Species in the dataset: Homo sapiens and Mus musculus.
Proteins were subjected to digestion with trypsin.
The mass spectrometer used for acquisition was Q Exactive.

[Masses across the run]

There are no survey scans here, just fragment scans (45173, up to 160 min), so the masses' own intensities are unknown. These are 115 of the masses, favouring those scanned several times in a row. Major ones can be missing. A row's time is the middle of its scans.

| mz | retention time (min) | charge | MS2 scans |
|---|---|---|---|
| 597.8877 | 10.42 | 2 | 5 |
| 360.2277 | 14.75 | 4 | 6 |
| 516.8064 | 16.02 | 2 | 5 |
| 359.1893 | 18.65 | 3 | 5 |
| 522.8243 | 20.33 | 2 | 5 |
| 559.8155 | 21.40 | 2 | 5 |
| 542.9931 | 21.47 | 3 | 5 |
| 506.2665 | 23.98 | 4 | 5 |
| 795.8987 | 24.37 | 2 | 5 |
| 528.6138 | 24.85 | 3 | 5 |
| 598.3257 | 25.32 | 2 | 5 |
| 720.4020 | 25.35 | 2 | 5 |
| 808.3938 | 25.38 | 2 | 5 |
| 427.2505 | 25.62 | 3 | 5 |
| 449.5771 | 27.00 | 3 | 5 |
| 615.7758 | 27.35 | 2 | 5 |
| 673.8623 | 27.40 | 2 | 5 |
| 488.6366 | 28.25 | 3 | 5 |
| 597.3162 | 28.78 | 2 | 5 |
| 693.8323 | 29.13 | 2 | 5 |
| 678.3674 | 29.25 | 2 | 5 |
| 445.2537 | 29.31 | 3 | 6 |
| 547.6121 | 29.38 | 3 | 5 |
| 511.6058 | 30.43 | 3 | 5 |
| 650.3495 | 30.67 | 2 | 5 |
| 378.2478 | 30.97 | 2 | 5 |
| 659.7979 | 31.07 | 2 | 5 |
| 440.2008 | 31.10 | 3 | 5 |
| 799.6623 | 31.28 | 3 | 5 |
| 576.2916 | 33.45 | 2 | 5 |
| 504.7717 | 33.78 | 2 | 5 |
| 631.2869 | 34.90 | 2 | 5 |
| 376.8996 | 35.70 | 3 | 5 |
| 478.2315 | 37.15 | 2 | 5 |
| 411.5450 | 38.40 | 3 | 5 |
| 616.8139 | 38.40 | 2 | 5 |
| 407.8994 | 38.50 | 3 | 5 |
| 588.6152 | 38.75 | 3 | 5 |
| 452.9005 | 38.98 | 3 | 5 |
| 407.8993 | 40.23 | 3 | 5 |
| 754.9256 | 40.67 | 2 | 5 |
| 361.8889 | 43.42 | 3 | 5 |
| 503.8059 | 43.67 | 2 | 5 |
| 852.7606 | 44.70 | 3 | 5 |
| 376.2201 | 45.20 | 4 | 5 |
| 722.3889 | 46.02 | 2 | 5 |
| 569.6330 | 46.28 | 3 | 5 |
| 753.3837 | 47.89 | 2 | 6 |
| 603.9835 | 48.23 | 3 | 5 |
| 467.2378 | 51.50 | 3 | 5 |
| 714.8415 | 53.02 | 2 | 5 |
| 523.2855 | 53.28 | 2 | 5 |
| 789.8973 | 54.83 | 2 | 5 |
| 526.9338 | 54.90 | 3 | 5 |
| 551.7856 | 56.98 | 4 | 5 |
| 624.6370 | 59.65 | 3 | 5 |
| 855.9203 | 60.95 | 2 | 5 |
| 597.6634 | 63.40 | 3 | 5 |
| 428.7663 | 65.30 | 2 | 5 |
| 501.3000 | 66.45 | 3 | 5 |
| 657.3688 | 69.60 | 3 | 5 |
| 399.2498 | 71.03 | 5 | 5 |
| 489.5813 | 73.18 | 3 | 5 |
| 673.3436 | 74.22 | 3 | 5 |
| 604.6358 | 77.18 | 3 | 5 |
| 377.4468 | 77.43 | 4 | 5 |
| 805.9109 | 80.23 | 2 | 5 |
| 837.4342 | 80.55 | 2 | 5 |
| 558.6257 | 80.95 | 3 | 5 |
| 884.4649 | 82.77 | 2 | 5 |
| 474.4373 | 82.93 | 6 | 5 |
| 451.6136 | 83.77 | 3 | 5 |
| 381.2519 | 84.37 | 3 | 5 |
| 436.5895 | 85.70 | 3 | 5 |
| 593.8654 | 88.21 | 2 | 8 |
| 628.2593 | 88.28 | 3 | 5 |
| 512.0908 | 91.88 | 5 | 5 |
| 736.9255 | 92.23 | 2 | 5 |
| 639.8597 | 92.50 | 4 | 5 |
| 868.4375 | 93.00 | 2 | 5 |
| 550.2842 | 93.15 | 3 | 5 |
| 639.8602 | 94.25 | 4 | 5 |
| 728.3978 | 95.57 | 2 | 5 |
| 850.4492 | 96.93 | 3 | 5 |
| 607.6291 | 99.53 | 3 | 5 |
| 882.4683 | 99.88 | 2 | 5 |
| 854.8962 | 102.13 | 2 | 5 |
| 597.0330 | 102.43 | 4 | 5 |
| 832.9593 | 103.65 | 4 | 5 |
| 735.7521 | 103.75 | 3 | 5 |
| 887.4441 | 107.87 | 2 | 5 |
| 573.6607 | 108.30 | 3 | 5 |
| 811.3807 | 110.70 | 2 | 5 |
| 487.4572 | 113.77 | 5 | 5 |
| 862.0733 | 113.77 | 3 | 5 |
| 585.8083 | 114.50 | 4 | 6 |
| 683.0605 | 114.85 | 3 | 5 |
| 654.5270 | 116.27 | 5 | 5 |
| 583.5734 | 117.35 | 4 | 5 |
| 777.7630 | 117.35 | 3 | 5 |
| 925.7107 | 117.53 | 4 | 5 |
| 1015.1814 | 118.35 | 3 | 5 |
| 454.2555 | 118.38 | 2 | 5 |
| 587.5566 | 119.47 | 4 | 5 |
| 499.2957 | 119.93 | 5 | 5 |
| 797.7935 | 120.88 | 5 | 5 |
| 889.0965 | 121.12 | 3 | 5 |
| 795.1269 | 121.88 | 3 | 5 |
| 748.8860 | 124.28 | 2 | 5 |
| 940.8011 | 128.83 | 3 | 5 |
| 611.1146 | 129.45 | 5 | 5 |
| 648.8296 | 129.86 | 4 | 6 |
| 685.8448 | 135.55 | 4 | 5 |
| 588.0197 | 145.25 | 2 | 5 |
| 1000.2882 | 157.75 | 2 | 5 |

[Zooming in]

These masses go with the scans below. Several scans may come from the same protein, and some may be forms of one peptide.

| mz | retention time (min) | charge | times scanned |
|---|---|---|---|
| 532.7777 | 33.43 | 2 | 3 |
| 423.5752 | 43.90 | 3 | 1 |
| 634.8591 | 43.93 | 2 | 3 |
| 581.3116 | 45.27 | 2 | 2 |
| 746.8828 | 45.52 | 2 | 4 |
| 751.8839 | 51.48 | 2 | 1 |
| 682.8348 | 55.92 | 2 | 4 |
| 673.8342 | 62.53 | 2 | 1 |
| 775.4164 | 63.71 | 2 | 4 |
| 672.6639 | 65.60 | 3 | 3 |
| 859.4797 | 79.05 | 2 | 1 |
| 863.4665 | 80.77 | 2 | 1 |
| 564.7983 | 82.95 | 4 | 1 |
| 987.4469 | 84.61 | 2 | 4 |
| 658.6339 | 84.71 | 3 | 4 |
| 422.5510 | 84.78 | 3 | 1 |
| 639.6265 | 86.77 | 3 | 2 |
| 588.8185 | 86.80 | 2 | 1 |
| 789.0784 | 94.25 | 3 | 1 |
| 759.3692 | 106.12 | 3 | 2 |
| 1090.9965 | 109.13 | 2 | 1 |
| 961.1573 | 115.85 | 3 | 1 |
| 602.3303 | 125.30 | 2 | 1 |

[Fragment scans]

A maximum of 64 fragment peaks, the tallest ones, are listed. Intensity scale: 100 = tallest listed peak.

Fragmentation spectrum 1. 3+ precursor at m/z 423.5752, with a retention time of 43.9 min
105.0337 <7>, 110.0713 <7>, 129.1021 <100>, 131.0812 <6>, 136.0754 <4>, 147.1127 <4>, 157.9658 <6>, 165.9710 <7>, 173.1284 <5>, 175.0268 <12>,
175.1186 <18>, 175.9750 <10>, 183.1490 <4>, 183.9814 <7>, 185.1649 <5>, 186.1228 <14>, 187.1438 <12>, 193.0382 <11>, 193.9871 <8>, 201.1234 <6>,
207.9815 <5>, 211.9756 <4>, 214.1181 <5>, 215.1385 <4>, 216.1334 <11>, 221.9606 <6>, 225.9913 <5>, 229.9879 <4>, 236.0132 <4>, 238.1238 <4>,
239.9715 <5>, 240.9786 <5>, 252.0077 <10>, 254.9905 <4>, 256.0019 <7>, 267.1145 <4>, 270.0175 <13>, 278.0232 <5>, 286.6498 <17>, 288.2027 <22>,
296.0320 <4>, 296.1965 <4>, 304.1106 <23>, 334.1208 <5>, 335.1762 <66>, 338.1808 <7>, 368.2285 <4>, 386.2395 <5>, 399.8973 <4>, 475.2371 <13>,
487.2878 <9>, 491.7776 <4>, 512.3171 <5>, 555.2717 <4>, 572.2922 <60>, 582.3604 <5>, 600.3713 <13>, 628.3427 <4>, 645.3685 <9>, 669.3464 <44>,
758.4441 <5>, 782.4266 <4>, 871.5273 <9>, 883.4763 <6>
Peak identities: 175.1186 is y1 +R, 338.1808 is y2 +Y, 475.2371 is y3 +H, 238.1238 is y3 2+, 572.2922 is y4 +P, 286.6498 is y4 2+, 669.3464 is y5 +P, 335.1762 is y5 2+, 782.4266 is y6 +L, 883.4763 is y7 +T, 491.7776 is y8 2+ +V, 399.8973 is y10 3+ +SK, 386.2395 is b4, 487.2878 is b5 +T, 600.3713 is b6 +L, 555.2717 is y4-NH3, 368.2285 is b4-H2O, 582.3604 is b6-H2O, 131.0812 is a2, 173.1284 is internal-VT-CO, 187.1438 is internal-TL-CO, 201.1234 is internal-VT, 215.1385 is internal-TL, 216.1334 is internal-SK, 110.0713 is imm. H, 136.0754 is imm. Y
Best candidate: ASKVTLPPHYR (0.99)

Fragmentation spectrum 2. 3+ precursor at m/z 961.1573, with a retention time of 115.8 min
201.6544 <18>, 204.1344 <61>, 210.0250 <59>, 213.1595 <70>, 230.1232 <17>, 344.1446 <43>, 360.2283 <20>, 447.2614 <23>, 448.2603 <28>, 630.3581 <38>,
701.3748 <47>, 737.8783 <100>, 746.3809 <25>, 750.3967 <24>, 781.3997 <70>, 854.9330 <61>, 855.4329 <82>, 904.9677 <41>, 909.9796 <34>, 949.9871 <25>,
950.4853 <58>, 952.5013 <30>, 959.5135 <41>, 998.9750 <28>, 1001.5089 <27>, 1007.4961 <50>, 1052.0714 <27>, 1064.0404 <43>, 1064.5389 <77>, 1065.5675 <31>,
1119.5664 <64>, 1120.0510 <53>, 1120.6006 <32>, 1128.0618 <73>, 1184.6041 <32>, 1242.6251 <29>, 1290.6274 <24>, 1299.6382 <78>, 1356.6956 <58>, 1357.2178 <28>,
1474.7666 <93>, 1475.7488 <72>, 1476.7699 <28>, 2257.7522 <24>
Peak identities: 630.3581 is y5, 959.5135 is y8 +TVE, 701.3748 is y12 2+, 949.9871 is y17 2+, 1007.4961 is y18 2+ +D, 1064.0404 is y19 2+ +L, 1128.0618 is y20 2+ +Q, 1184.6041 is y21 2+ +L, 1299.6382 is y23 2+ +DD, 1242.6251 is b12, 998.9750 is y18-NH3 2+, 1119.5664 is y20-NH3 2+, 1290.6274 is y23-H2O 2+, 344.1446 is internal-LDD, 1064.5389 is y19 2+ iso1
Best candidate: GILDDLQLDSTAHTAKQDTVELQNQK (0.90)
Probable co-eluting peptide: IVFSPEEAKAVSSQMIGK [z=2] - 204.1344 is y2, 213.1595 is b2, 360.2283 is b3, 447.2614 is b4, 448.2603 is y4, 1474.7666 is y14

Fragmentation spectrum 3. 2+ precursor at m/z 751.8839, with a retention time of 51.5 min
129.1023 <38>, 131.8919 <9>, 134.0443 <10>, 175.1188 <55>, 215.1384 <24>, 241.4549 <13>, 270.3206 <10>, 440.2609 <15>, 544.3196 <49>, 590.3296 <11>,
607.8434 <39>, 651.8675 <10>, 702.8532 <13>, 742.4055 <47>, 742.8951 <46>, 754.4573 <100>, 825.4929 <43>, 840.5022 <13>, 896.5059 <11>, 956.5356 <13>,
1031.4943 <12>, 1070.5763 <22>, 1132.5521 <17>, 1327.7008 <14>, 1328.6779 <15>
Peak identities: 175.1188 is y1 +R, 544.3196 is y5, 754.4573 is y7 +PI, 825.4929 is y8 +A, 956.5356 is y9 +M, 1070.5763 is y10 +N
Best candidate: TTTENMAPIPGSKR (0.90)

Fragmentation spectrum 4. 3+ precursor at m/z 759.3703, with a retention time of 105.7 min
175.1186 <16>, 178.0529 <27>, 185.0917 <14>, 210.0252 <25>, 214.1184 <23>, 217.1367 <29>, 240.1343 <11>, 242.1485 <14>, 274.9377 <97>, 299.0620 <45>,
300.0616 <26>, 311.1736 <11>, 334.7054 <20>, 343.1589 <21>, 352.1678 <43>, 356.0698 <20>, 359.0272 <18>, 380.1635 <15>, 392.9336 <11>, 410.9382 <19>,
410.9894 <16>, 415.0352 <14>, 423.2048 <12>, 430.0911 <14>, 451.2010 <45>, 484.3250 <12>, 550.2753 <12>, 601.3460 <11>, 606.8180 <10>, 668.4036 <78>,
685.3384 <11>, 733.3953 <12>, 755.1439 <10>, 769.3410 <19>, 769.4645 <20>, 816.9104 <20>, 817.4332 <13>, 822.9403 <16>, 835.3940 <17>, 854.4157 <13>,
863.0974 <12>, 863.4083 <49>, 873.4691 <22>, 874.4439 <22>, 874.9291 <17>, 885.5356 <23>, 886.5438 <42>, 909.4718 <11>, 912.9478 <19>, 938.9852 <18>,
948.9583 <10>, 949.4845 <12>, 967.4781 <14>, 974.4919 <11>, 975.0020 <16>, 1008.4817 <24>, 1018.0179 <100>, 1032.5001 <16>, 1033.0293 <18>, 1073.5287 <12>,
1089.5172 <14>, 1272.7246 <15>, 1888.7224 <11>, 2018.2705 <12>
Peak identities: 175.1186 is y1 +R, 484.3250 is y4 +PVL, 668.4036 is y6 +PS, 334.7054 is y6 2+, 769.4645 is y7 +T, 816.9104 is y14 2+, 874.4439 is y15 2+ +D, 967.4781 is y16 2+ +W, 214.1184 is b2 +VN, 343.1589 is b3 +E
Best candidate: VNEWDSRTEDFQTPSPVLR (0.90)

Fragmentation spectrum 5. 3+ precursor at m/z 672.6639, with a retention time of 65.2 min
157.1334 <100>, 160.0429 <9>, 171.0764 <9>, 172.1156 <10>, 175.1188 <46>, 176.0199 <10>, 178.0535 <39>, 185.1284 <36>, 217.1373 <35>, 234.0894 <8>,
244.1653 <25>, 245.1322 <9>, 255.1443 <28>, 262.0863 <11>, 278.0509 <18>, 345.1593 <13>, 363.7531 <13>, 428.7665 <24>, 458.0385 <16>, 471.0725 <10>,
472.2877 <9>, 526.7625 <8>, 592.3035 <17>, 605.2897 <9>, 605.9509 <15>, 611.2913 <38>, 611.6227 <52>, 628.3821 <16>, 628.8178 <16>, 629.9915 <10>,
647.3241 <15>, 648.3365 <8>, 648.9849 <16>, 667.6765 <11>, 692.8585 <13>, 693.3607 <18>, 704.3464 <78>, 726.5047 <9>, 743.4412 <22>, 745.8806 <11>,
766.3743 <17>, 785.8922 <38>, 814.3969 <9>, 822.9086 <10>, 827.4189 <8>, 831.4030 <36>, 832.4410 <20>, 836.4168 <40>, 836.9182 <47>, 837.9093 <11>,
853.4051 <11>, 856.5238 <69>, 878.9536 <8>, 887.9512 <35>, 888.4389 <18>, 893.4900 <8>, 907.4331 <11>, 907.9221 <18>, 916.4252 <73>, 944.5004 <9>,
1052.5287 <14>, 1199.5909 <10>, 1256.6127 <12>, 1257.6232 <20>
Peak identities: 175.1188 is y1 +R, 647.3241 is y5, 704.3464 is y6 +G, 832.4410 is y7 +K, 1052.5287 is y9 +GY, 526.7625 is y9 2+, 1199.5909 is y10 +F, 1256.6127 is y11 +G, 628.8178 is y11 2+, 692.8585 is y12 2+ +K, 785.8922 is y14 2+ +GE, 836.4168 is y15 2+ +T, 916.4252 is y16 2+ +C[Carbamidomethyl], 611.2913 is y16 3+, 648.9849 is y17 3+ +L, 185.1284 is b2 +AL, 345.1593 is b3 +C[Carbamidomethyl], 827.4189 is y15-H2O 2+, 907.4331 is y16-H2O 2+, 907.9221 is y16-NH3 2+, 157.1334 is a2, 234.0894 is internal-C[Carbamidomethyl]T-CO, 262.0863 is internal-C[Carbamidomethyl]T, 611.6227 is y16 3+ iso1, 693.3607 is y12 2+ iso1, 836.9182 is y15 2+ iso1
Best candidate: ALC[Carbamidomethyl]TGEKGFGYKGSTFHR (0.99)

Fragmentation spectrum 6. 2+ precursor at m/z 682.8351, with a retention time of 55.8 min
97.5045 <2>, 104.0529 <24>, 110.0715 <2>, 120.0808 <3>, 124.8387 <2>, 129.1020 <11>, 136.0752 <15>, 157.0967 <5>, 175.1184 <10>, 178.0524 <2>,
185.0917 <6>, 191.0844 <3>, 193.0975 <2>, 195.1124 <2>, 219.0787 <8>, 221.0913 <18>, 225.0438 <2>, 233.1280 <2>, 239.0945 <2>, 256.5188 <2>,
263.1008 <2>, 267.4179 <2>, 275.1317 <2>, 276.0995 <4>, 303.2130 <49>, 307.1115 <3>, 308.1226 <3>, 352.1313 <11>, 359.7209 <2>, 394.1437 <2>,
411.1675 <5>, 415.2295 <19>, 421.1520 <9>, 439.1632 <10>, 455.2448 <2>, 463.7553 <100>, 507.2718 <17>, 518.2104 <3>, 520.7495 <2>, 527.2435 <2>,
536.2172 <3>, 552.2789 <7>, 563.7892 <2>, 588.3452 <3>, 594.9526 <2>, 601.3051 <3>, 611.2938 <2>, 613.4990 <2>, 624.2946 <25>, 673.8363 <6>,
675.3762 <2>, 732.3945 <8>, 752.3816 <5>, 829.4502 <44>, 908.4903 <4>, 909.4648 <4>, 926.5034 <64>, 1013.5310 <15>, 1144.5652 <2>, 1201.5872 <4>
Peak identities: 175.1184 is y1 +R, 303.2130 is y2 +K, 588.3452 is y5 +VAD, 675.3762 is y6 +S, 732.3945 is y7 +G, 829.4502 is y8 +P, 415.2295 is y8 2+, 926.5034 is y9 +P, 463.7553 is y9 2+, 1013.5310 is y10 +S, 507.2718 is y10 2+, 1144.5652 is y11 +M, 1201.5872 is y12 +G, 601.3051 is y12 2+, 221.0913 is b2 +YG, 352.1313 is b3 +M, 439.1632 is b4 +S, 536.2172 is b5 +P, 908.4903 is y9-H2O, 455.2448 is y9-NH3 2+, 563.7892 is y11-H2O 2+, 421.1520 is b4-H2O, 518.2104 is b5-H2O, 193.0975 is a2, 411.1675 is a4, 157.0967 is internal-SP-CO, 185.0917 is internal-SP, 191.0844 is internal-MS-CO, 195.1124 is internal-PP, 219.0787 is internal-MS, 276.0995 is internal-GMS, 527.2435 is internal-PGSVAD, 104.0529 is imm. M, 136.0752 is imm. Y
Best candidate: YGMSPPGSVADKR (0.99)

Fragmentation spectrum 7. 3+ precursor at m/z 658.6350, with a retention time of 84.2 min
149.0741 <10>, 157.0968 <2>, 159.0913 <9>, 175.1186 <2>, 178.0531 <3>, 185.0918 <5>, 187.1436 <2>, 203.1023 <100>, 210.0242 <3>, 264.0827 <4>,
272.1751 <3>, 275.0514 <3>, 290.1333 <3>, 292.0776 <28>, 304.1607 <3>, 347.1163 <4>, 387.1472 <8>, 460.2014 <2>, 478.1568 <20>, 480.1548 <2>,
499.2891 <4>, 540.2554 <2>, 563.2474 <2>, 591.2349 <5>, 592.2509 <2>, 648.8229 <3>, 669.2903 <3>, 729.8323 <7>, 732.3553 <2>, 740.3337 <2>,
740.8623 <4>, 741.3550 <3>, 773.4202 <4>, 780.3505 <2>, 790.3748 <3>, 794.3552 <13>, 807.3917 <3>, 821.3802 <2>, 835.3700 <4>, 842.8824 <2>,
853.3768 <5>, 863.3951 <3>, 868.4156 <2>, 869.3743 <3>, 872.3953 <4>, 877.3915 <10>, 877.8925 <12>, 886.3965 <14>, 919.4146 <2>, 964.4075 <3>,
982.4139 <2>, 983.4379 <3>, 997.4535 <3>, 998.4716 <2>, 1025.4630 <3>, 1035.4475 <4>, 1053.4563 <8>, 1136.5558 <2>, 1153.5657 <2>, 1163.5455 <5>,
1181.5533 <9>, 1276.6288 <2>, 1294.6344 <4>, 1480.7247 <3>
Peak identities: 203.1023 is y2 +PS, 290.1333 is y3 +S, 292.0776 is b2 +MC[Carbamidomethyl], 478.1568 is b3 +W, 591.2349 is b4 +L, 790.3748 is b6 +KA, 919.4146 is b7 +E, 729.8323 is b13 2+, 794.3552 is b14 2+ +E, 842.8824 is b15 2+ +P, 886.3965 is b16 2+ +S, 185.0918 is y2-H2O, 877.3915 is b16-H2O 2+, 264.0827 is a2, 563.2474 is a4, 347.1163 is internal-C[Carbamidomethyl]W, 460.2014 is internal-C[Carbamidomethyl]WL, 159.0913 is imm. W, 877.8925 is b16-H2O 2+ iso1
Best candidate: MC[Carbamidomethyl]WLKAEGPGRGDEPSPS (0.99)

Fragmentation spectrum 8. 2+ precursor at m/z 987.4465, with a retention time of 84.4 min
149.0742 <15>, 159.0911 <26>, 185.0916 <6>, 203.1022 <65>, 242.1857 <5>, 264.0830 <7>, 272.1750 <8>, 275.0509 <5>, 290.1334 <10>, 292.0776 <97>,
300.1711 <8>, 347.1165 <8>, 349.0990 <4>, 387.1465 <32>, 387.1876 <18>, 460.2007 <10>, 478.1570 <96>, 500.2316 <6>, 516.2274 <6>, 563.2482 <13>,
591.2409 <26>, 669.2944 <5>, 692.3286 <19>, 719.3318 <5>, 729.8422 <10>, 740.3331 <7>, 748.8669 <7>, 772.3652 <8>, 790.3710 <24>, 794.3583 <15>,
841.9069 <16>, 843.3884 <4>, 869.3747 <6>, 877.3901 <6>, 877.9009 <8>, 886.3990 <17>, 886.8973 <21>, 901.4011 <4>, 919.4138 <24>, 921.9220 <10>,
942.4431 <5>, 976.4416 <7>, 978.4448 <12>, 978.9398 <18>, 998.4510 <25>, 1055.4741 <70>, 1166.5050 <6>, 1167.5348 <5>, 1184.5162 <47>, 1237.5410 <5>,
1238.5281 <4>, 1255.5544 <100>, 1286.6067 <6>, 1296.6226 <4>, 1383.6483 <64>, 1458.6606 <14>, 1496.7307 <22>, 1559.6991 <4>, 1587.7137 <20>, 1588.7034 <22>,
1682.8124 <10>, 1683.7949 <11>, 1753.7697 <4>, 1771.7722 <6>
Same neutral mass as scan 7, in a different charge state and at about the same time. Shared peaks include scan 7's b4, b6, b7, b13 2+, b14 2+, b16 2+, y2 and y3.
Peak identities: 203.1022 is y2 +PS, 290.1334 is y3 +S, 387.1876 is y4 +P, 516.2274 is y5 +E, 901.4011 is y9, 998.4510 is y10 +P, 1055.4741 is y11 +G, 1184.5162 is y12 +E, 1255.5544 is y13 +A, 1383.6483 is y14 +K, 692.3286 is y14 2+, 1496.7307 is y15 +L, 748.8669 is y15 2+, 1682.8124 is y16 +W, 841.9069 is y16 2+, 921.9220 is y17 2+ +C[Carbamidomethyl], 292.0776 is b2 +MC[Carbamidomethyl], 478.1570 is b3 +W, 591.2409 is b4 +L, 719.3318 is b5 +K, 790.3710 is b6 +A, 919.4138 is b7 +E, 976.4416 is b8 +G, 1286.6067 is b11 +PGR, 1458.6606 is b13 +GD, 729.8422 is b13 2+, 1587.7137 is b14 +E, 794.3583 is b14 2+, 1771.7722 is b16 +PS, 886.3990 is b16 2+, 185.0916 is y2-H2O, 1166.5050 is y12-H2O, 1237.5410 is y13-H2O, 1238.5281 is y13-NH3, 772.3652 is b6-H2O, 1753.7697 is b16-H2O, 877.3901 is b16-H2O 2+, 264.0830 is a2, 563.2482 is a4, 1559.6991 is a14, 978.4448 is parent-H2O 2+, 978.9398 is parent-NH3 2+, 242.1857 is internal-LK, 272.1750 is internal-WL-CO, 300.1711 is internal-WL, 347.1165 is internal-C[Carbamidomethyl]W, 460.2007 is internal-C[Carbamidomethyl]WL, 159.0911 is imm. W, 886.8973 is b16 2+ iso1
Best candidate: MC[Carbamidomethyl]WLKAEGPGRGDEPSPS (0.99)

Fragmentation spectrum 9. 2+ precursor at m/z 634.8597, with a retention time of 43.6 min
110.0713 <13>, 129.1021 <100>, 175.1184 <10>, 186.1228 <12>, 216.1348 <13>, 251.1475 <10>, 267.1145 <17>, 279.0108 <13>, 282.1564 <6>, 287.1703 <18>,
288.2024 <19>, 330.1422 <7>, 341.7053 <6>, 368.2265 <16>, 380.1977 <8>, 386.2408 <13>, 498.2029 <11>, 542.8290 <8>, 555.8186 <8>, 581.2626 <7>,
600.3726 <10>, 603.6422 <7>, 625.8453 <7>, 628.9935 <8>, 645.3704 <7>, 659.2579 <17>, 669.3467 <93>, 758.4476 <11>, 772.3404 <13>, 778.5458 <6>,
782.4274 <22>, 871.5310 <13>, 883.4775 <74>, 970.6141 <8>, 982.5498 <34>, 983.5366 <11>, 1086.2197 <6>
The same neutral mass as scan 1, in a different charge state and at about the same time. The peaks in common include that scan's b4, b6, y1, y5, y6 and y7.
Peak identities: 175.1184 is y1 +R, 669.3467 is y5, 782.4274 is y6 +L, 883.4775 is y7 +T, 982.5498 is y8 +V, 555.8186 is y9 2+ +K, 287.1703 is b3 +ASK, 386.2408 is b4 +V, 600.3726 is b6 +TL, 368.2265 is b4-H2O, 625.8453 is parent-H2O 2+, 216.1348 is internal-SK, 110.0713 is imm. H
Best candidate: ASKVTLPPHYR (0.99)

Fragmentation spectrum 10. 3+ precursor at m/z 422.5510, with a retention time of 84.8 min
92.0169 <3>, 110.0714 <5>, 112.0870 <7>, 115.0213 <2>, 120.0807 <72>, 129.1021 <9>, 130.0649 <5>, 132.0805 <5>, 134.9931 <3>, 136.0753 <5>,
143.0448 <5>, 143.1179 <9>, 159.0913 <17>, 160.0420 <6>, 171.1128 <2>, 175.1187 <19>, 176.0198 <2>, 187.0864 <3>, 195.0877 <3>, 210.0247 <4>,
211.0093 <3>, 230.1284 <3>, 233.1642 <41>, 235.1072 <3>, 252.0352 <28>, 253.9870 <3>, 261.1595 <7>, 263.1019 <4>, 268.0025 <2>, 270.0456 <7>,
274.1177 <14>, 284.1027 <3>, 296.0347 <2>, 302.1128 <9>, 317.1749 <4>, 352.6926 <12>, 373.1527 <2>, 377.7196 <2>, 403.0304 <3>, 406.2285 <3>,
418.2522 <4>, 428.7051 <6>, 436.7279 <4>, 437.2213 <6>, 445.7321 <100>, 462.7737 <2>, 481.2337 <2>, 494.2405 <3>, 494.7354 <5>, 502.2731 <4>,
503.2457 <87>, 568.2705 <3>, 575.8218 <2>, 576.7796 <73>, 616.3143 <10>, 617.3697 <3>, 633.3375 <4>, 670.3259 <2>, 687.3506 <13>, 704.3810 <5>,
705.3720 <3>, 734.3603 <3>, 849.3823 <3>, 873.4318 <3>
Peak identities: 175.1187 is y1 +R, 418.2522 is y3 +SR, 633.3375 is y5 +NT, 317.1749 is y5 2+, 704.3810 is y6 +A, 352.6926 is y6 2+, 445.7321 is y7 2+ +W, 503.2457 is y8 2+ +D, 576.7796 is y9 2+ +F, 261.1595 is b2 +LF, 502.2731 is y4-NH3, 616.3143 is y5-NH3, 687.3506 is y6-NH3, 873.4318 is y7-NH3, 436.7279 is y7-H2O 2+, 437.2213 is y7-NH3 2+, 494.2405 is y8-H2O 2+, 494.7354 is y8-NH3 2+, 568.2705 is y9-NH3 2+, 233.1642 is a2, 235.1072 is internal-FD-CO, 263.1019 is internal-FD, 274.1177 is internal-DW-CO, 302.1128 is internal-DW, 373.1527 is internal-DWA, 112.0870 is imm. R-NH3, 120.0807 is imm. F, 159.0913 is imm. W
Best candidate: LFDWANTSRR (0.99)

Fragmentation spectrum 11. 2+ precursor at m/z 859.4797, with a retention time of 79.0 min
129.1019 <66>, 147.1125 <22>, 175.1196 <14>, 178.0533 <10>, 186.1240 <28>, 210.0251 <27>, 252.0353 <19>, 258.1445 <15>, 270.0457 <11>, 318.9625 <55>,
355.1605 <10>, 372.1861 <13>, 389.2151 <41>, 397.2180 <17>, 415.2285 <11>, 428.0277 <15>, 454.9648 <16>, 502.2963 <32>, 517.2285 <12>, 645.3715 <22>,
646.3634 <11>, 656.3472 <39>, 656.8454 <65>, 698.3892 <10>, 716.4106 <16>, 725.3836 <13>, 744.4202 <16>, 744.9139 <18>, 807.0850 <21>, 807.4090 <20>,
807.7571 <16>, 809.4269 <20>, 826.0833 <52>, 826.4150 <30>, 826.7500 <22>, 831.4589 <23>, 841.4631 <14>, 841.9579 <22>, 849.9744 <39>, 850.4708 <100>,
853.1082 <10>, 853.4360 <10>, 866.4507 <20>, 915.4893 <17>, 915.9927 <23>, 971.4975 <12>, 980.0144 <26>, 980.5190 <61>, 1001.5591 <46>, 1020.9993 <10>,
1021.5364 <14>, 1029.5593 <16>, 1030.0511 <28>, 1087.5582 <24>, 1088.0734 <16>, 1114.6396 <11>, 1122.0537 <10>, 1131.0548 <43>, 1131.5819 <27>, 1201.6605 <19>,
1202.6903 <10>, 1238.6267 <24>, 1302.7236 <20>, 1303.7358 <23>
Peak identities: none
Best candidate: no peptide assigned

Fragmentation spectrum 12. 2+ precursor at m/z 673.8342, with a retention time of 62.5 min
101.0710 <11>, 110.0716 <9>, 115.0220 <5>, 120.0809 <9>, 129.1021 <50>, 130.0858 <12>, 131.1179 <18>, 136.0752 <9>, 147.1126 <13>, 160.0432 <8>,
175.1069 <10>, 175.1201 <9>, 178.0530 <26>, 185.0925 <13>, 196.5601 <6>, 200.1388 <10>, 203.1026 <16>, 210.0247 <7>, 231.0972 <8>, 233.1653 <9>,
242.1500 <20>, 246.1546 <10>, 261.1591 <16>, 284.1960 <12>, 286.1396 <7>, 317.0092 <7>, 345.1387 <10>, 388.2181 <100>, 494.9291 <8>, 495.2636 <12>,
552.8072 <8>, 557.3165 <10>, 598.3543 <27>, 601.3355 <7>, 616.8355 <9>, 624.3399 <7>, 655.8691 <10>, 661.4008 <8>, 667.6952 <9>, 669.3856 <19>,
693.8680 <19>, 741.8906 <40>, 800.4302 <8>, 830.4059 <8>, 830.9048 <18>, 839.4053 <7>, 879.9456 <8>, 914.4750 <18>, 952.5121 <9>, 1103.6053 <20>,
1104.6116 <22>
Relative to scan 3, the neutral mass is about 156.10 Da lighter. Moved by the same mass: scan 3's y5 to 388.2181 (y4 here), y7 to 598.3543 (y6 here), y8 to 669.3856 (y7 here), y9 to 800.4302 (y8 here), y10 to 914.4750 (y9 here).
Peak identities: 147.1126 is y1 +K, 388.2181 is y4 +PGS, 598.3543 is y6 +PI, 669.3856 is y7 +A, 800.4302 is y8 +M, 914.4750 is y9 +N, 203.1026 is b2 +TT, 129.1021 is y1-H2O, 130.0858 is y1-NH3, 185.0925 is b2-H2O, 286.1396 is b3-H2O, 175.1069 is a2, 345.1387 is internal-TEN
Best candidate: TTTENMAPIPGSK (0.99)

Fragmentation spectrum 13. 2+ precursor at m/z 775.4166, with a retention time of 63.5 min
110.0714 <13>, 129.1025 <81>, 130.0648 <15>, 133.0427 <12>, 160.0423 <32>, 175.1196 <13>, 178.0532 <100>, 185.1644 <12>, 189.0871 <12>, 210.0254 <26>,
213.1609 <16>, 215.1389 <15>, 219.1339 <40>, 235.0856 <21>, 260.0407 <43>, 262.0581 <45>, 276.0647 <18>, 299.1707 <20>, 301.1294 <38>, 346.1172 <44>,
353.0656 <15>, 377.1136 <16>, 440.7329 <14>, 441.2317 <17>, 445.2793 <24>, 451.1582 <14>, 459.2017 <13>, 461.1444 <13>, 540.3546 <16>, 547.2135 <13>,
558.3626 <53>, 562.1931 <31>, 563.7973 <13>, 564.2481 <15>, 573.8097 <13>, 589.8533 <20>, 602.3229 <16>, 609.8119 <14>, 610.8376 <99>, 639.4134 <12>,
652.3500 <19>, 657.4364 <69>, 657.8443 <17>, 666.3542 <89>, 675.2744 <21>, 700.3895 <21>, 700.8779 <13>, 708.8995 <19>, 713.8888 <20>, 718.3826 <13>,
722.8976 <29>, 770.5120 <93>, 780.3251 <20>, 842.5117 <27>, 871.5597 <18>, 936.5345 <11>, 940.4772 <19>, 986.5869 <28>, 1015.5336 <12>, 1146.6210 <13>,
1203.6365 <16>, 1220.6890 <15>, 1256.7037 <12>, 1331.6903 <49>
Peak identities: 219.1339 is y2 +LS, 564.2481 is y5 +C[Carbamidomethyl]GQ, 780.3251 is y7 +TD, 189.0871 is b2 +TS, 445.2793 is b4 +KK, 558.3626 is b5 +I, 657.4364 is b6 +V, 770.5120 is b7 +I, 871.5597 is b8 +T, 986.5869 is b9 +D, 1146.6210 is b10 +C[Carbamidomethyl], 573.8097 is b10 2+, 1203.6365 is b11 +G, 602.3229 is b11 2+, 1331.6903 is b12 +Q, 666.3542 is b12 2+, 722.8976 is b13 2+ +L, 547.2135 is y5-NH3, 299.1707 is b3-H2O, 540.3546 is b5-H2O, 639.4134 is b6-H2O, 657.8443 is b12-NH3 2+, 713.8888 is b13-H2O 2+, 185.1644 is internal-IV-CO, 213.1609 is internal-IV, 215.1389 is internal-IT, 276.0647 is internal-DC[Carbamidomethyl], 346.1172 is internal-C[Carbamidomethyl]GQ, 377.1136 is internal-TDC[Carbamidomethyl], 459.2017 is internal-C[Carbamidomethyl]GQL, 461.1444 is internal-DC[Carbamidomethyl]GQ, 133.0427 is imm. C(cam)
Best candidate: TSKKIVITDC[Carbamidomethyl]GQLS (0.99)

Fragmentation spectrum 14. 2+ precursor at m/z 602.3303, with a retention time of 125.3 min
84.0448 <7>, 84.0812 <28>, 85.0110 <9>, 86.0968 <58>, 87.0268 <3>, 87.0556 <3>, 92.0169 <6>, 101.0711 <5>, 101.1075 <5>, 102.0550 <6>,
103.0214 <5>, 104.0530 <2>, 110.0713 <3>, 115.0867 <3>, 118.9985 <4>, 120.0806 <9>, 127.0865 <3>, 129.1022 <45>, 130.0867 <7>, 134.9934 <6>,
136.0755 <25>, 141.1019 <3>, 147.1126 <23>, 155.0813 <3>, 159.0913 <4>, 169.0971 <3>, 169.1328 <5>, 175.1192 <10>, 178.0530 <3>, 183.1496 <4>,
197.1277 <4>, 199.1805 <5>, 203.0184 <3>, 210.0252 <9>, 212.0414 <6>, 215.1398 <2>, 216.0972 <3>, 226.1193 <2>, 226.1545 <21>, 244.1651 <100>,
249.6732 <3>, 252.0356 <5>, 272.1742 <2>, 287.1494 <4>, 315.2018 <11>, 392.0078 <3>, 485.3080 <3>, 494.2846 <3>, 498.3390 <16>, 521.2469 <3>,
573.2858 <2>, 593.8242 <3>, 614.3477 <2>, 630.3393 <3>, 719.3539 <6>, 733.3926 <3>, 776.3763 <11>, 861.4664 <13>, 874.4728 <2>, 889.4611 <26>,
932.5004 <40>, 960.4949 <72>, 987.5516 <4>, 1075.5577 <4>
Peak identities: 147.1126 is y1 +K, 244.1651 is y2 +P, 315.2018 is y3 +A, 485.3080 is y5 +GL, 614.3477 is y6 +E, 719.3539 is b5, 776.3763 is b6 +G, 889.4611 is b7 +L, 960.4949 is b8 +A, 129.1022 is y1-H2O, 130.0867 is y1-NH3, 226.1545 is y2-H2O, 573.2858 is b4-NH3, 861.4664 is a7, 932.5004 is a8, 141.1019 is internal-AP-CO, 169.0971 is internal-AP, 84.0448 is imm. E-H2O, 84.0812 is imm. K-NH3, 86.0968 is imm. L/I, 101.1075 is imm. K, 102.0550 is imm. E, 104.0530 is imm. M, 120.0806 is imm. F
Best candidate: [Acetyl]-MFRIEGLAPK (0.99)

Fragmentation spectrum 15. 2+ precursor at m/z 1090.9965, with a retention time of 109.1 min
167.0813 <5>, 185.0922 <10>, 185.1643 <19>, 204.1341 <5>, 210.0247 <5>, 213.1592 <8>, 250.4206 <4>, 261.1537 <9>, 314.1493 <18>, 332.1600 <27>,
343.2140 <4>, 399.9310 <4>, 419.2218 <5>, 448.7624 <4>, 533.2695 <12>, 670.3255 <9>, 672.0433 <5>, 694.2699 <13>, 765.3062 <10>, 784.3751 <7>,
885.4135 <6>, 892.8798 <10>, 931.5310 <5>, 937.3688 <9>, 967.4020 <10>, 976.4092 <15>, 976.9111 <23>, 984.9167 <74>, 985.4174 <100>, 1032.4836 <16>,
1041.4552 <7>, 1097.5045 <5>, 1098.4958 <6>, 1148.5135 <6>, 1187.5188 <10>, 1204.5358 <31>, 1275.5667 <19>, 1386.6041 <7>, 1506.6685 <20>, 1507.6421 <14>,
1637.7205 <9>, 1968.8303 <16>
Peak identities: 204.1341 is y2 +GK, 261.1537 is y3 +G, 419.2218 is y5 +GT, 533.2695 is y6 +N, 670.3255 is y7 +H, 784.3751 is y8 +N, 885.4135 is y9 +T, 1032.4836 is y10 +F, 1204.5358 is y12 +GD, 1275.5667 is y13 +A, 892.8798 is y17 2+, 1968.8303 is y19 +PS, 984.9167 is y19 2+, 1041.4552 is y20 2+ +I, 213.1592 is b2 +VI, 1187.5188 is y12-NH3, 1386.6041 is y14-NH3, 976.4092 is y19-NH3 2+, 185.1643 is a2, 167.0813 is internal-PS-H2O, 185.0922 is internal-PS, 314.1493 is internal-PSF-H2O, 332.1600 is internal-PSF, 694.2699 is internal-PSFMCQ, 976.9111 is y19-NH3 2+ iso1, 985.4174 is y19 2+ iso1
Best candidate: VIPSFMCQAGDFTNHNGTGGK (0.99)

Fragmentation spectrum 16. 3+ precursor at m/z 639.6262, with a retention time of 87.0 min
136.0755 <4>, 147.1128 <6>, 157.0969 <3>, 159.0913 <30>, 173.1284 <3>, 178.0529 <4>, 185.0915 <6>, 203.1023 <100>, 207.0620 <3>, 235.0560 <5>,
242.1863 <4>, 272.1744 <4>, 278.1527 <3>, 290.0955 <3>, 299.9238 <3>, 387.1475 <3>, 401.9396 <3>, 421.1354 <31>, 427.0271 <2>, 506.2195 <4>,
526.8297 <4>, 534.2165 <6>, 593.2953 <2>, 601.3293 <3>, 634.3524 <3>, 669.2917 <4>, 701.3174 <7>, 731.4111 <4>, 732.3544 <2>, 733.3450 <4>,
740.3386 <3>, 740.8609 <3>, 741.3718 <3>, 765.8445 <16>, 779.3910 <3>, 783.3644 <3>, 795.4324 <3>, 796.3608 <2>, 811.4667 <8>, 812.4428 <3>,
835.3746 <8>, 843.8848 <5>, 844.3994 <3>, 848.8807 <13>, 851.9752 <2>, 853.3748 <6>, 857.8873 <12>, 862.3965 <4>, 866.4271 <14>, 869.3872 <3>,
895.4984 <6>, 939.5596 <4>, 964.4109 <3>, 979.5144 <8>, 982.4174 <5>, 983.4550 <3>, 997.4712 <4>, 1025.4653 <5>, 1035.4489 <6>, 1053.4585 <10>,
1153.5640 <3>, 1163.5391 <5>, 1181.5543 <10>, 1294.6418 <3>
Compared with scan 8, this peptide measures about 57.02 Da lighter. Shared peaks include that scan's y2. Shifted by that mass: that scan's b2 to 235.0560, b3 to 421.1354, b4 to 534.2165, b6 to 733.3450, b7 to 862.3965.
Peak identities: 203.1023 is y2 +PS, 235.0560 is b2 +MC, 421.1354 is b3 +W, 534.2165 is b4 +L, 733.3450 is b6 +KA, 862.3965 is b7 +E, 701.3174 is b13 2+, 765.8445 is b14 2+ +E, 857.8873 is b16 2+ +PS, 185.0915 is y2-H2O, 848.8807 is b16-H2O 2+, 207.0620 is a2, 242.1863 is internal-LK, 290.0955 is internal-CW, 159.0913 is imm. W
Best candidate: MCWLKAEGPGRGDEPSPS (0.90)

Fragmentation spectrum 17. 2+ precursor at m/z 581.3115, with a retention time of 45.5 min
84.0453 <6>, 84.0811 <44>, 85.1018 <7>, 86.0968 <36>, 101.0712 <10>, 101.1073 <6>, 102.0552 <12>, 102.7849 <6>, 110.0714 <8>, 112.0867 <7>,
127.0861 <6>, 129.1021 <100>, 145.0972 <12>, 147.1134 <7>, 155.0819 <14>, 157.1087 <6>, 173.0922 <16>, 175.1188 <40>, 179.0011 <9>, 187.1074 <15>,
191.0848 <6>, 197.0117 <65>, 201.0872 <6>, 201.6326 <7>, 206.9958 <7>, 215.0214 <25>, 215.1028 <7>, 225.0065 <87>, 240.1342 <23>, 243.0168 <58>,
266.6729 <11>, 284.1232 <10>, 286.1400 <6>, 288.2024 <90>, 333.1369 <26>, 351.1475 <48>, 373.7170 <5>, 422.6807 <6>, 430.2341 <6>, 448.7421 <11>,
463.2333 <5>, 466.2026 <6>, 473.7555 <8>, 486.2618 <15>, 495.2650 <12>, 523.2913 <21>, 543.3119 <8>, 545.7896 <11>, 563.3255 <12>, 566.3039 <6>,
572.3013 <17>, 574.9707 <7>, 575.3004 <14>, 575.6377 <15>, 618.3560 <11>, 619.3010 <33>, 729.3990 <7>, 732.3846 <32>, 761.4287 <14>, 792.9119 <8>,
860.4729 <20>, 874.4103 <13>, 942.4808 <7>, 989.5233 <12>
Peak identities: 175.1188 is y1 +R, 288.2024 is y2 +L, 619.3010 is y5 +SED, 732.3846 is y6 +I, 860.4729 is y7 +K, 989.5233 is y8 +E, 495.2650 is y8 2+, 545.7896 is y9 2+ +T, 173.0922 is b2 +AT, 430.2341 is b4 +EK, 543.3119 is b5 +I, 874.4103 is b8 +SED, 157.1087 is y1-H2O, 486.2618 is y8-H2O 2+, 155.0819 is b2-H2O, 284.1232 is b3-H2O, 145.0972 is a2, 572.3013 is parent-H2O 2+, 84.0453 is imm. E-H2O, 84.0811 is imm. K-NH3, 86.0968 is imm. L/I, 101.1073 is imm. K, 102.0552 is imm. E, 112.0867 is imm. R-NH3
Best candidate: ATEKISEDLR (0.99)

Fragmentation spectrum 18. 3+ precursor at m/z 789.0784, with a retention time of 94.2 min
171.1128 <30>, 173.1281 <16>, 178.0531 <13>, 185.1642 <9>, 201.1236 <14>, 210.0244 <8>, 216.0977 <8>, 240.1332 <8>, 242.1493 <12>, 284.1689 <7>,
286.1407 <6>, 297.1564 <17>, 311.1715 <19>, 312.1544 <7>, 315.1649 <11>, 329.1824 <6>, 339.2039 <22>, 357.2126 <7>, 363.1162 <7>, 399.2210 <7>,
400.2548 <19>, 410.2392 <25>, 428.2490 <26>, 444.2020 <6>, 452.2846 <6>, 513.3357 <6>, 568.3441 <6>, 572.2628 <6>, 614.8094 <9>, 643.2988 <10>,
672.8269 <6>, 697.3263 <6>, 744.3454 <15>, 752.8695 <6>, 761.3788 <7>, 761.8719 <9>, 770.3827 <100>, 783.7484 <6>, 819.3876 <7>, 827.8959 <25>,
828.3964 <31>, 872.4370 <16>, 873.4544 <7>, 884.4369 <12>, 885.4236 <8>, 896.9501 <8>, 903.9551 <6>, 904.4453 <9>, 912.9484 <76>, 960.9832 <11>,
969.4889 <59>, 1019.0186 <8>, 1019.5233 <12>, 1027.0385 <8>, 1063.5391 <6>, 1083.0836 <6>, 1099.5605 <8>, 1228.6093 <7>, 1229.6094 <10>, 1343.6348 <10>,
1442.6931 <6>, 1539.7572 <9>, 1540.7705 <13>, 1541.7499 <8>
Peak identities: 284.1689 is y2 +HK, 444.2020 is y3 +C[Carbamidomethyl], 572.2628 is y4 +Q, 643.2988 is y5 +A, 744.3454 is y6 +T, 872.4370 is y7 +K, 1099.5605 is y9 +NI, 1228.6093 is y10 +E, 614.8094 is y10 2+, 1343.6348 is y11 +D, 1442.6931 is y12 +V, 1539.7572 is y13 +P, 770.3827 is y13 2+, 827.8959 is y14 2+ +D, 884.4369 is y15 2+ +I, 912.9484 is y16 2+ +G, 969.4889 is y17 2+ +I, 1019.0186 is y18 2+ +V, 171.1128 is b2 +LG, 242.1493 is b3 +A, 329.1824 is b4 +S, 428.2490 is b5 +V, 761.3788 is y13-H2O 2+, 761.8719 is y13-NH3 2+, 819.3876 is y14-NH3 2+, 960.9832 is y17-NH3 2+, 311.1715 is b4-H2O, 410.2392 is b5-H2O, 400.2548 is a5, 216.0977 is internal-GAS, 286.1407 is internal-GID, 312.1544 is internal-DPV, 315.1649 is internal-GASV, 357.2126 is internal-SVIG, 399.2210 is internal-IGID, 828.3964 is y14 2+ iso1, 1019.5233 is y18 2+ iso1, 1229.6094 is y10 iso1, 1540.7705 is y13 iso1
Best candidate: LGASVIGIDPVDENIKTAQC[Carbamidomethyl]HK (0.99)

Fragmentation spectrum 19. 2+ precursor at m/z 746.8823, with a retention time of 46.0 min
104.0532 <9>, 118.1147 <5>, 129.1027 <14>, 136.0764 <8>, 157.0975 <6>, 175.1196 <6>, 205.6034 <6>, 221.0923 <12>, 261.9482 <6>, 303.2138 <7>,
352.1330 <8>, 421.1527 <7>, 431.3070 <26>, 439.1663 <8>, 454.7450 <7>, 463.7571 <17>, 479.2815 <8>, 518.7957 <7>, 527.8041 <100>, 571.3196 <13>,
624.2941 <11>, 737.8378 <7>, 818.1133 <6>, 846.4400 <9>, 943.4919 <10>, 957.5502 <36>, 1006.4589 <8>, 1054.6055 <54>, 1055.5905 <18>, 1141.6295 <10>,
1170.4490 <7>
Compared with scan 6, the neutral mass is about 128.09 Da heavier. Shared peaks include scan 6's b2, b3 and b4. Shifted by that mass, divided by the ion's charge: scan 6's y1 to 303.2138 (y2 here), y2 to 431.3070 (y3 here), y8 to 957.5502 (y9 here), y8 2+ to 479.2815 (y9 2+ here), y9 to 1054.6055 (y10 here).
Peak identities: 303.2138 is y2 +RK, 431.3070 is y3 +K, 957.5502 is y9, 479.2815 is y9 2+, 1054.6055 is y10 +P, 527.8041 is y10 2+, 1141.6295 is y11 +S, 571.3196 is y11 2+, 221.0923 is b2 +YG, 352.1330 is b3 +M, 439.1663 is b4 +S, 129.1027 is y1-H2O, 518.7957 is y10-H2O 2+, 421.1527 is b4-H2O, 104.0532 is imm. M, 136.0764 is imm. Y
Best candidate: YGMSPPGSVADKRK (0.90)

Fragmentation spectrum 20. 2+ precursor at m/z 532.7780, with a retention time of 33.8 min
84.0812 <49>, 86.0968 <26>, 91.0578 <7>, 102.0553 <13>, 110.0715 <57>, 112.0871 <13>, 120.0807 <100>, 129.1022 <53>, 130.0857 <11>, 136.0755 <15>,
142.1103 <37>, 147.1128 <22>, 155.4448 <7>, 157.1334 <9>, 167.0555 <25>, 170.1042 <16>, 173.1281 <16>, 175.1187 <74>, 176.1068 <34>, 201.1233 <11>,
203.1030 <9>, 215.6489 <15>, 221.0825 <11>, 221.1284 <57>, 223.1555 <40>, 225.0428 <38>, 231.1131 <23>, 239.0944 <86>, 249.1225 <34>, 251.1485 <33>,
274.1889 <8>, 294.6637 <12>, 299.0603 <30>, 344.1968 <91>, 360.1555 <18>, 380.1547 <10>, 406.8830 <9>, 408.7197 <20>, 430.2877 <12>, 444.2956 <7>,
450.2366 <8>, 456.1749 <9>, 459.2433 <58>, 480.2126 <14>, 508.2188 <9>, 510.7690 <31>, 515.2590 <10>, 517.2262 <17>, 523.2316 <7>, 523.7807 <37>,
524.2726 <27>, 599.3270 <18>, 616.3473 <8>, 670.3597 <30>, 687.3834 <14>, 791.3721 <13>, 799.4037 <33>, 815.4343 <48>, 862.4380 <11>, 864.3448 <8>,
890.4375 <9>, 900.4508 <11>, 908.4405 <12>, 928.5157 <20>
Peak identities: 175.1187 is y1 +R, 274.1889 is y2 +V, 430.2877 is y3 +R, 616.3473 is y5 +GE, 687.3834 is y6 +A, 344.1968 is y6 2+, 408.7197 is y7 2+ +E, 459.2433 is y8 2+ +T, 249.1225 is b2 +FT, 791.3721 is b7, 890.4375 is b8 +V, 599.3270 is y5-NH3, 670.3597 is y6-NH3, 799.4037 is y7-NH3, 900.4508 is y8-NH3, 450.2366 is y8-H2O 2+, 231.1131 is b2-H2O, 360.1555 is b3-H2O, 221.1284 is a2, 862.4380 is a8, 102.0553 is imm. E, 112.0871 is imm. R-NH3, 120.0807 is imm. F
Best candidate: FTEAGERVR (0.99)

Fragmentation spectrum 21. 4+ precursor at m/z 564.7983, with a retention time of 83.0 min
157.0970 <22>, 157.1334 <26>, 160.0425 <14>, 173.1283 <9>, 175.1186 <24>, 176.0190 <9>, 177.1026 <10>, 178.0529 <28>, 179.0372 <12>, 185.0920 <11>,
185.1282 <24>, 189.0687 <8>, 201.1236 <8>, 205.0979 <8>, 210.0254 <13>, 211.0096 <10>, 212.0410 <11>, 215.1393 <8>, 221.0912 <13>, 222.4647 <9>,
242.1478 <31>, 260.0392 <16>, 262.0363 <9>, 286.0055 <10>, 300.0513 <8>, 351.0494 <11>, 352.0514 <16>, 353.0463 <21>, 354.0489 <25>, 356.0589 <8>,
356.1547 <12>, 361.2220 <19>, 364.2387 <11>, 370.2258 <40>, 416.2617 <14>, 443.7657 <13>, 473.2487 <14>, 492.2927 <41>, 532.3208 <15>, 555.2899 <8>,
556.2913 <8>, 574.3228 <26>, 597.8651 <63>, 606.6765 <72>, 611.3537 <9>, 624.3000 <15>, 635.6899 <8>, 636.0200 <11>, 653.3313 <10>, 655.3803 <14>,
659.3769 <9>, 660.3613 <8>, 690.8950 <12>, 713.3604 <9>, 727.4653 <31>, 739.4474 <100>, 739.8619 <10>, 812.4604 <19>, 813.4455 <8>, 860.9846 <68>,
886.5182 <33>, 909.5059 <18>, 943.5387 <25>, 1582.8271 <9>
Relative to scan 19, this peptide measures about 763.41 Da heavier. Shared peaks include that scan's b2. Moved by the same mass, divided by the ion's charge: scan 19's y9 2+ to 860.9846 (y15 2+ here), y10 2+ to 909.5059 (y16 2+ here).
Peak identities: 175.1186 is y1 +R, 597.8651 is y9 2+, 655.3803 is y10 2+ +D, 690.8950 is y11 2+ +A, 812.4604 is y14 2+ +GSV, 860.9846 is y15 2+ +P, 574.3228 is y15 3+, 909.5059 is y16 2+ +P, 606.6765 is y16 3+, 635.6899 is y17 3+ +S, 221.0912 is b2 +YG, 636.0200 is y17 3+ iso1
Best candidate: YGMSPPGSVADKRKNPPWIR (0.90)

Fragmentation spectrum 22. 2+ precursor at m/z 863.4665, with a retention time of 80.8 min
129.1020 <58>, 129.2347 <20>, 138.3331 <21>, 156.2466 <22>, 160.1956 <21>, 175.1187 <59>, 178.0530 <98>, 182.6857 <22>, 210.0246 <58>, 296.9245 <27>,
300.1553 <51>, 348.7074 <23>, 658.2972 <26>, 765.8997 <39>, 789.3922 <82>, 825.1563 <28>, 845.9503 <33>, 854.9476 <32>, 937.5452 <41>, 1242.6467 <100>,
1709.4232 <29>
Peak identities: 175.1187 is y1 +R, 789.3922 is y6, 1242.6467 is y10, 300.1553 is b3 +IEG, 854.9476 is parent-NH3 2+
Best candidate: IEGLAPKLDPEEMKR (0.90)

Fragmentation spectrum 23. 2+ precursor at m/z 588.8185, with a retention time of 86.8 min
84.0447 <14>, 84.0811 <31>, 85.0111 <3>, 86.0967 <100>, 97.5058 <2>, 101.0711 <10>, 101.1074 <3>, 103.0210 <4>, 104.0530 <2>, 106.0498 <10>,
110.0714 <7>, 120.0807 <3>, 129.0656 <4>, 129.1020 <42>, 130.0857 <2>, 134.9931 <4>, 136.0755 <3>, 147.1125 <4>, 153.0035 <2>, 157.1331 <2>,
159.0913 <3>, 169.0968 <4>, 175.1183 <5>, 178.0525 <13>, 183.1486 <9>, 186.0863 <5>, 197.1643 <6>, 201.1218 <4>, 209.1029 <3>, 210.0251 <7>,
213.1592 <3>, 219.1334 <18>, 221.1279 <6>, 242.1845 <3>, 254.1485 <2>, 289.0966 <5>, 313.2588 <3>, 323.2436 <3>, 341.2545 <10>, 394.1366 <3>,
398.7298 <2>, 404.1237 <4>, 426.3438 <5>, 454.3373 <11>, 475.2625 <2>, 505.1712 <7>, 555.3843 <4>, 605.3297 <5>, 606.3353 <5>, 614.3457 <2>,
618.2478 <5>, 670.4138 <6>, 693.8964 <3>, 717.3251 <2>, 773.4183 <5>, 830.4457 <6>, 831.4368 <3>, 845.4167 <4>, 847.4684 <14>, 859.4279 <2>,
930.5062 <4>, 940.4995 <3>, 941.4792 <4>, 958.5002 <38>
Compared with scan 13, the neutral mass is about 373.20 Da lighter. Shared peaks include scan 13's y2. Shifted by that mass: that scan's b10 to 773.4183 (b7 here), b11 to 830.4457 (b8 here), b12 to 958.5002 (b9 here).
Peak identities: 106.0498 is y1 +S, 219.1334 is y2 +L, 242.1845 is b2 +KI, 341.2545 is b3 +V, 454.3373 is b4 +I, 555.3843 is b5 +T, 670.4138 is b6 +D, 773.4183 is b7 +C, 830.4457 is b8 +G, 958.5002 is b9 +Q, 201.1218 is y2-H2O, 323.2436 is b3-H2O, 940.4995 is b9-H2O, 941.4792 is b9-NH3, 101.1074 is a1, 313.2588 is a3, 426.3438 is a4, 930.5062 is a9, 186.0863 is internal-GQ, 213.1592 is internal-IV, 289.0966 is internal-CGQ, 404.1237 is internal-DCGQ, 84.0447 is imm. Q-NH3, 84.0811 is imm. K-NH3, 86.0967 is imm. L/I, 101.0711 is imm. Q
Best candidate: KIVITDCGQLS (0.99)

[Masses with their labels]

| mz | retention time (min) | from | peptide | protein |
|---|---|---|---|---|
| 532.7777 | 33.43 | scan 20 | FTEAGERVR | MRPL24 |
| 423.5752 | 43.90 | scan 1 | ASKVTLPPHYR | MRPL24 |
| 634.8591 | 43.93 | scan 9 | ASKVTLPPHYR | MRPL24 |
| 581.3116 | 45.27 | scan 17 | ATEKISEDLR | ATAD3A (or a close relative) |
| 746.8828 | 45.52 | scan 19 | YGMSPPGSVADKRK | MRPL24 |
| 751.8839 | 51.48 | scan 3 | TTTENMAPIPGSKR | CEP350 |
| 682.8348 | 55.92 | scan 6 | YGMSPPGSVADKR | MRPL24 |
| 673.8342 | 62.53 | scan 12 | TTTENMAPIPGSK | CEP350 |
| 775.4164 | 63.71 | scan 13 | TSKKIVITDC[Carbamidomethyl]GQLS | PPIF |
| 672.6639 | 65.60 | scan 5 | ALC[Carbamidomethyl]TGEKGFGYKGSTFHR | PPIF |
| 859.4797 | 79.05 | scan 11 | unknown | - |
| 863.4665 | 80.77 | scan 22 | IEGLAPKLDPEEMKR | TOMM5 |
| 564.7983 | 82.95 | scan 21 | YGMSPPGSVADKRKNPPWIR | MRPL24 |
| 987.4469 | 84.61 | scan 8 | MC[Carbamidomethyl]WLKAEGPGRGDEPSPS | ATAD3A |
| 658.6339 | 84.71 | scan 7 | MC[Carbamidomethyl]WLKAEGPGRGDEPSPS | ATAD3A |
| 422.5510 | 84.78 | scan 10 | LFDWANTSRR | ATAD3A (or a close relative) |
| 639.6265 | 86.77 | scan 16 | MCWLKAEGPGRGDEPSPS | ATAD3A |
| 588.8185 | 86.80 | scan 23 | KIVITDCGQLS | PPIF |
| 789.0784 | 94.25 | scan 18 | LGASVIGIDPVDENIKTAQC[Carbamidomethyl]HK | COQ3 |
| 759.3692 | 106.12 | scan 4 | VNEWDSRTEDFQTPSPVLR | CEP350 |
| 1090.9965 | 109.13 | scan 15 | VIPSFMCQAGDFTNHNGTGGK | PPIF |
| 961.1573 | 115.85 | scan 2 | GILDDLQLDSTAHTAKQDTVELQNQK | CEP350 |
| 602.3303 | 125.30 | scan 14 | [Acetyl]-MFRIEGLAPK | TOMM5 |

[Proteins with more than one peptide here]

- Scans 1, 6, 9, 19, 20 and 21: 5 peptides of Large ribosomal subunit protein uL24m (MRPL24, Q96A35). These scans cover residues 10-40 and 137-145 of its 216 residues.
- Scans 2, 3, 4 and 12: 4 peptides of Centrosome-associated protein 350 (CEP350, Q5VT06). These scans cover residues 530-555, 1306-1319 and 2192-2210 of its 3117 residues.
- Scans 5, 13, 15 and 23: 4 peptides of Peptidyl-prolyl cis-trans isomerase F, mitochondrial (PPIF, P30405). These scans cover residues 80-118 and 194-207 of its 207 residues.
- Scans 7, 8, 10, 16 and 17: 3 peptides of ATPase family AAA domain-containing protein 3A (ATAD3A, Q9NVI7). These scans cover residues 395-404, 421-430 and 569-586 of its 586 residues. 2 of the peptides could also come from a close relative.
- Scans 14 and 22: 2 peptides of Mitochondrial import receptor subunit TOM5 homolog (TOMM5, Q8N4H5). These scans cover residues 1-18 of its 51 residues.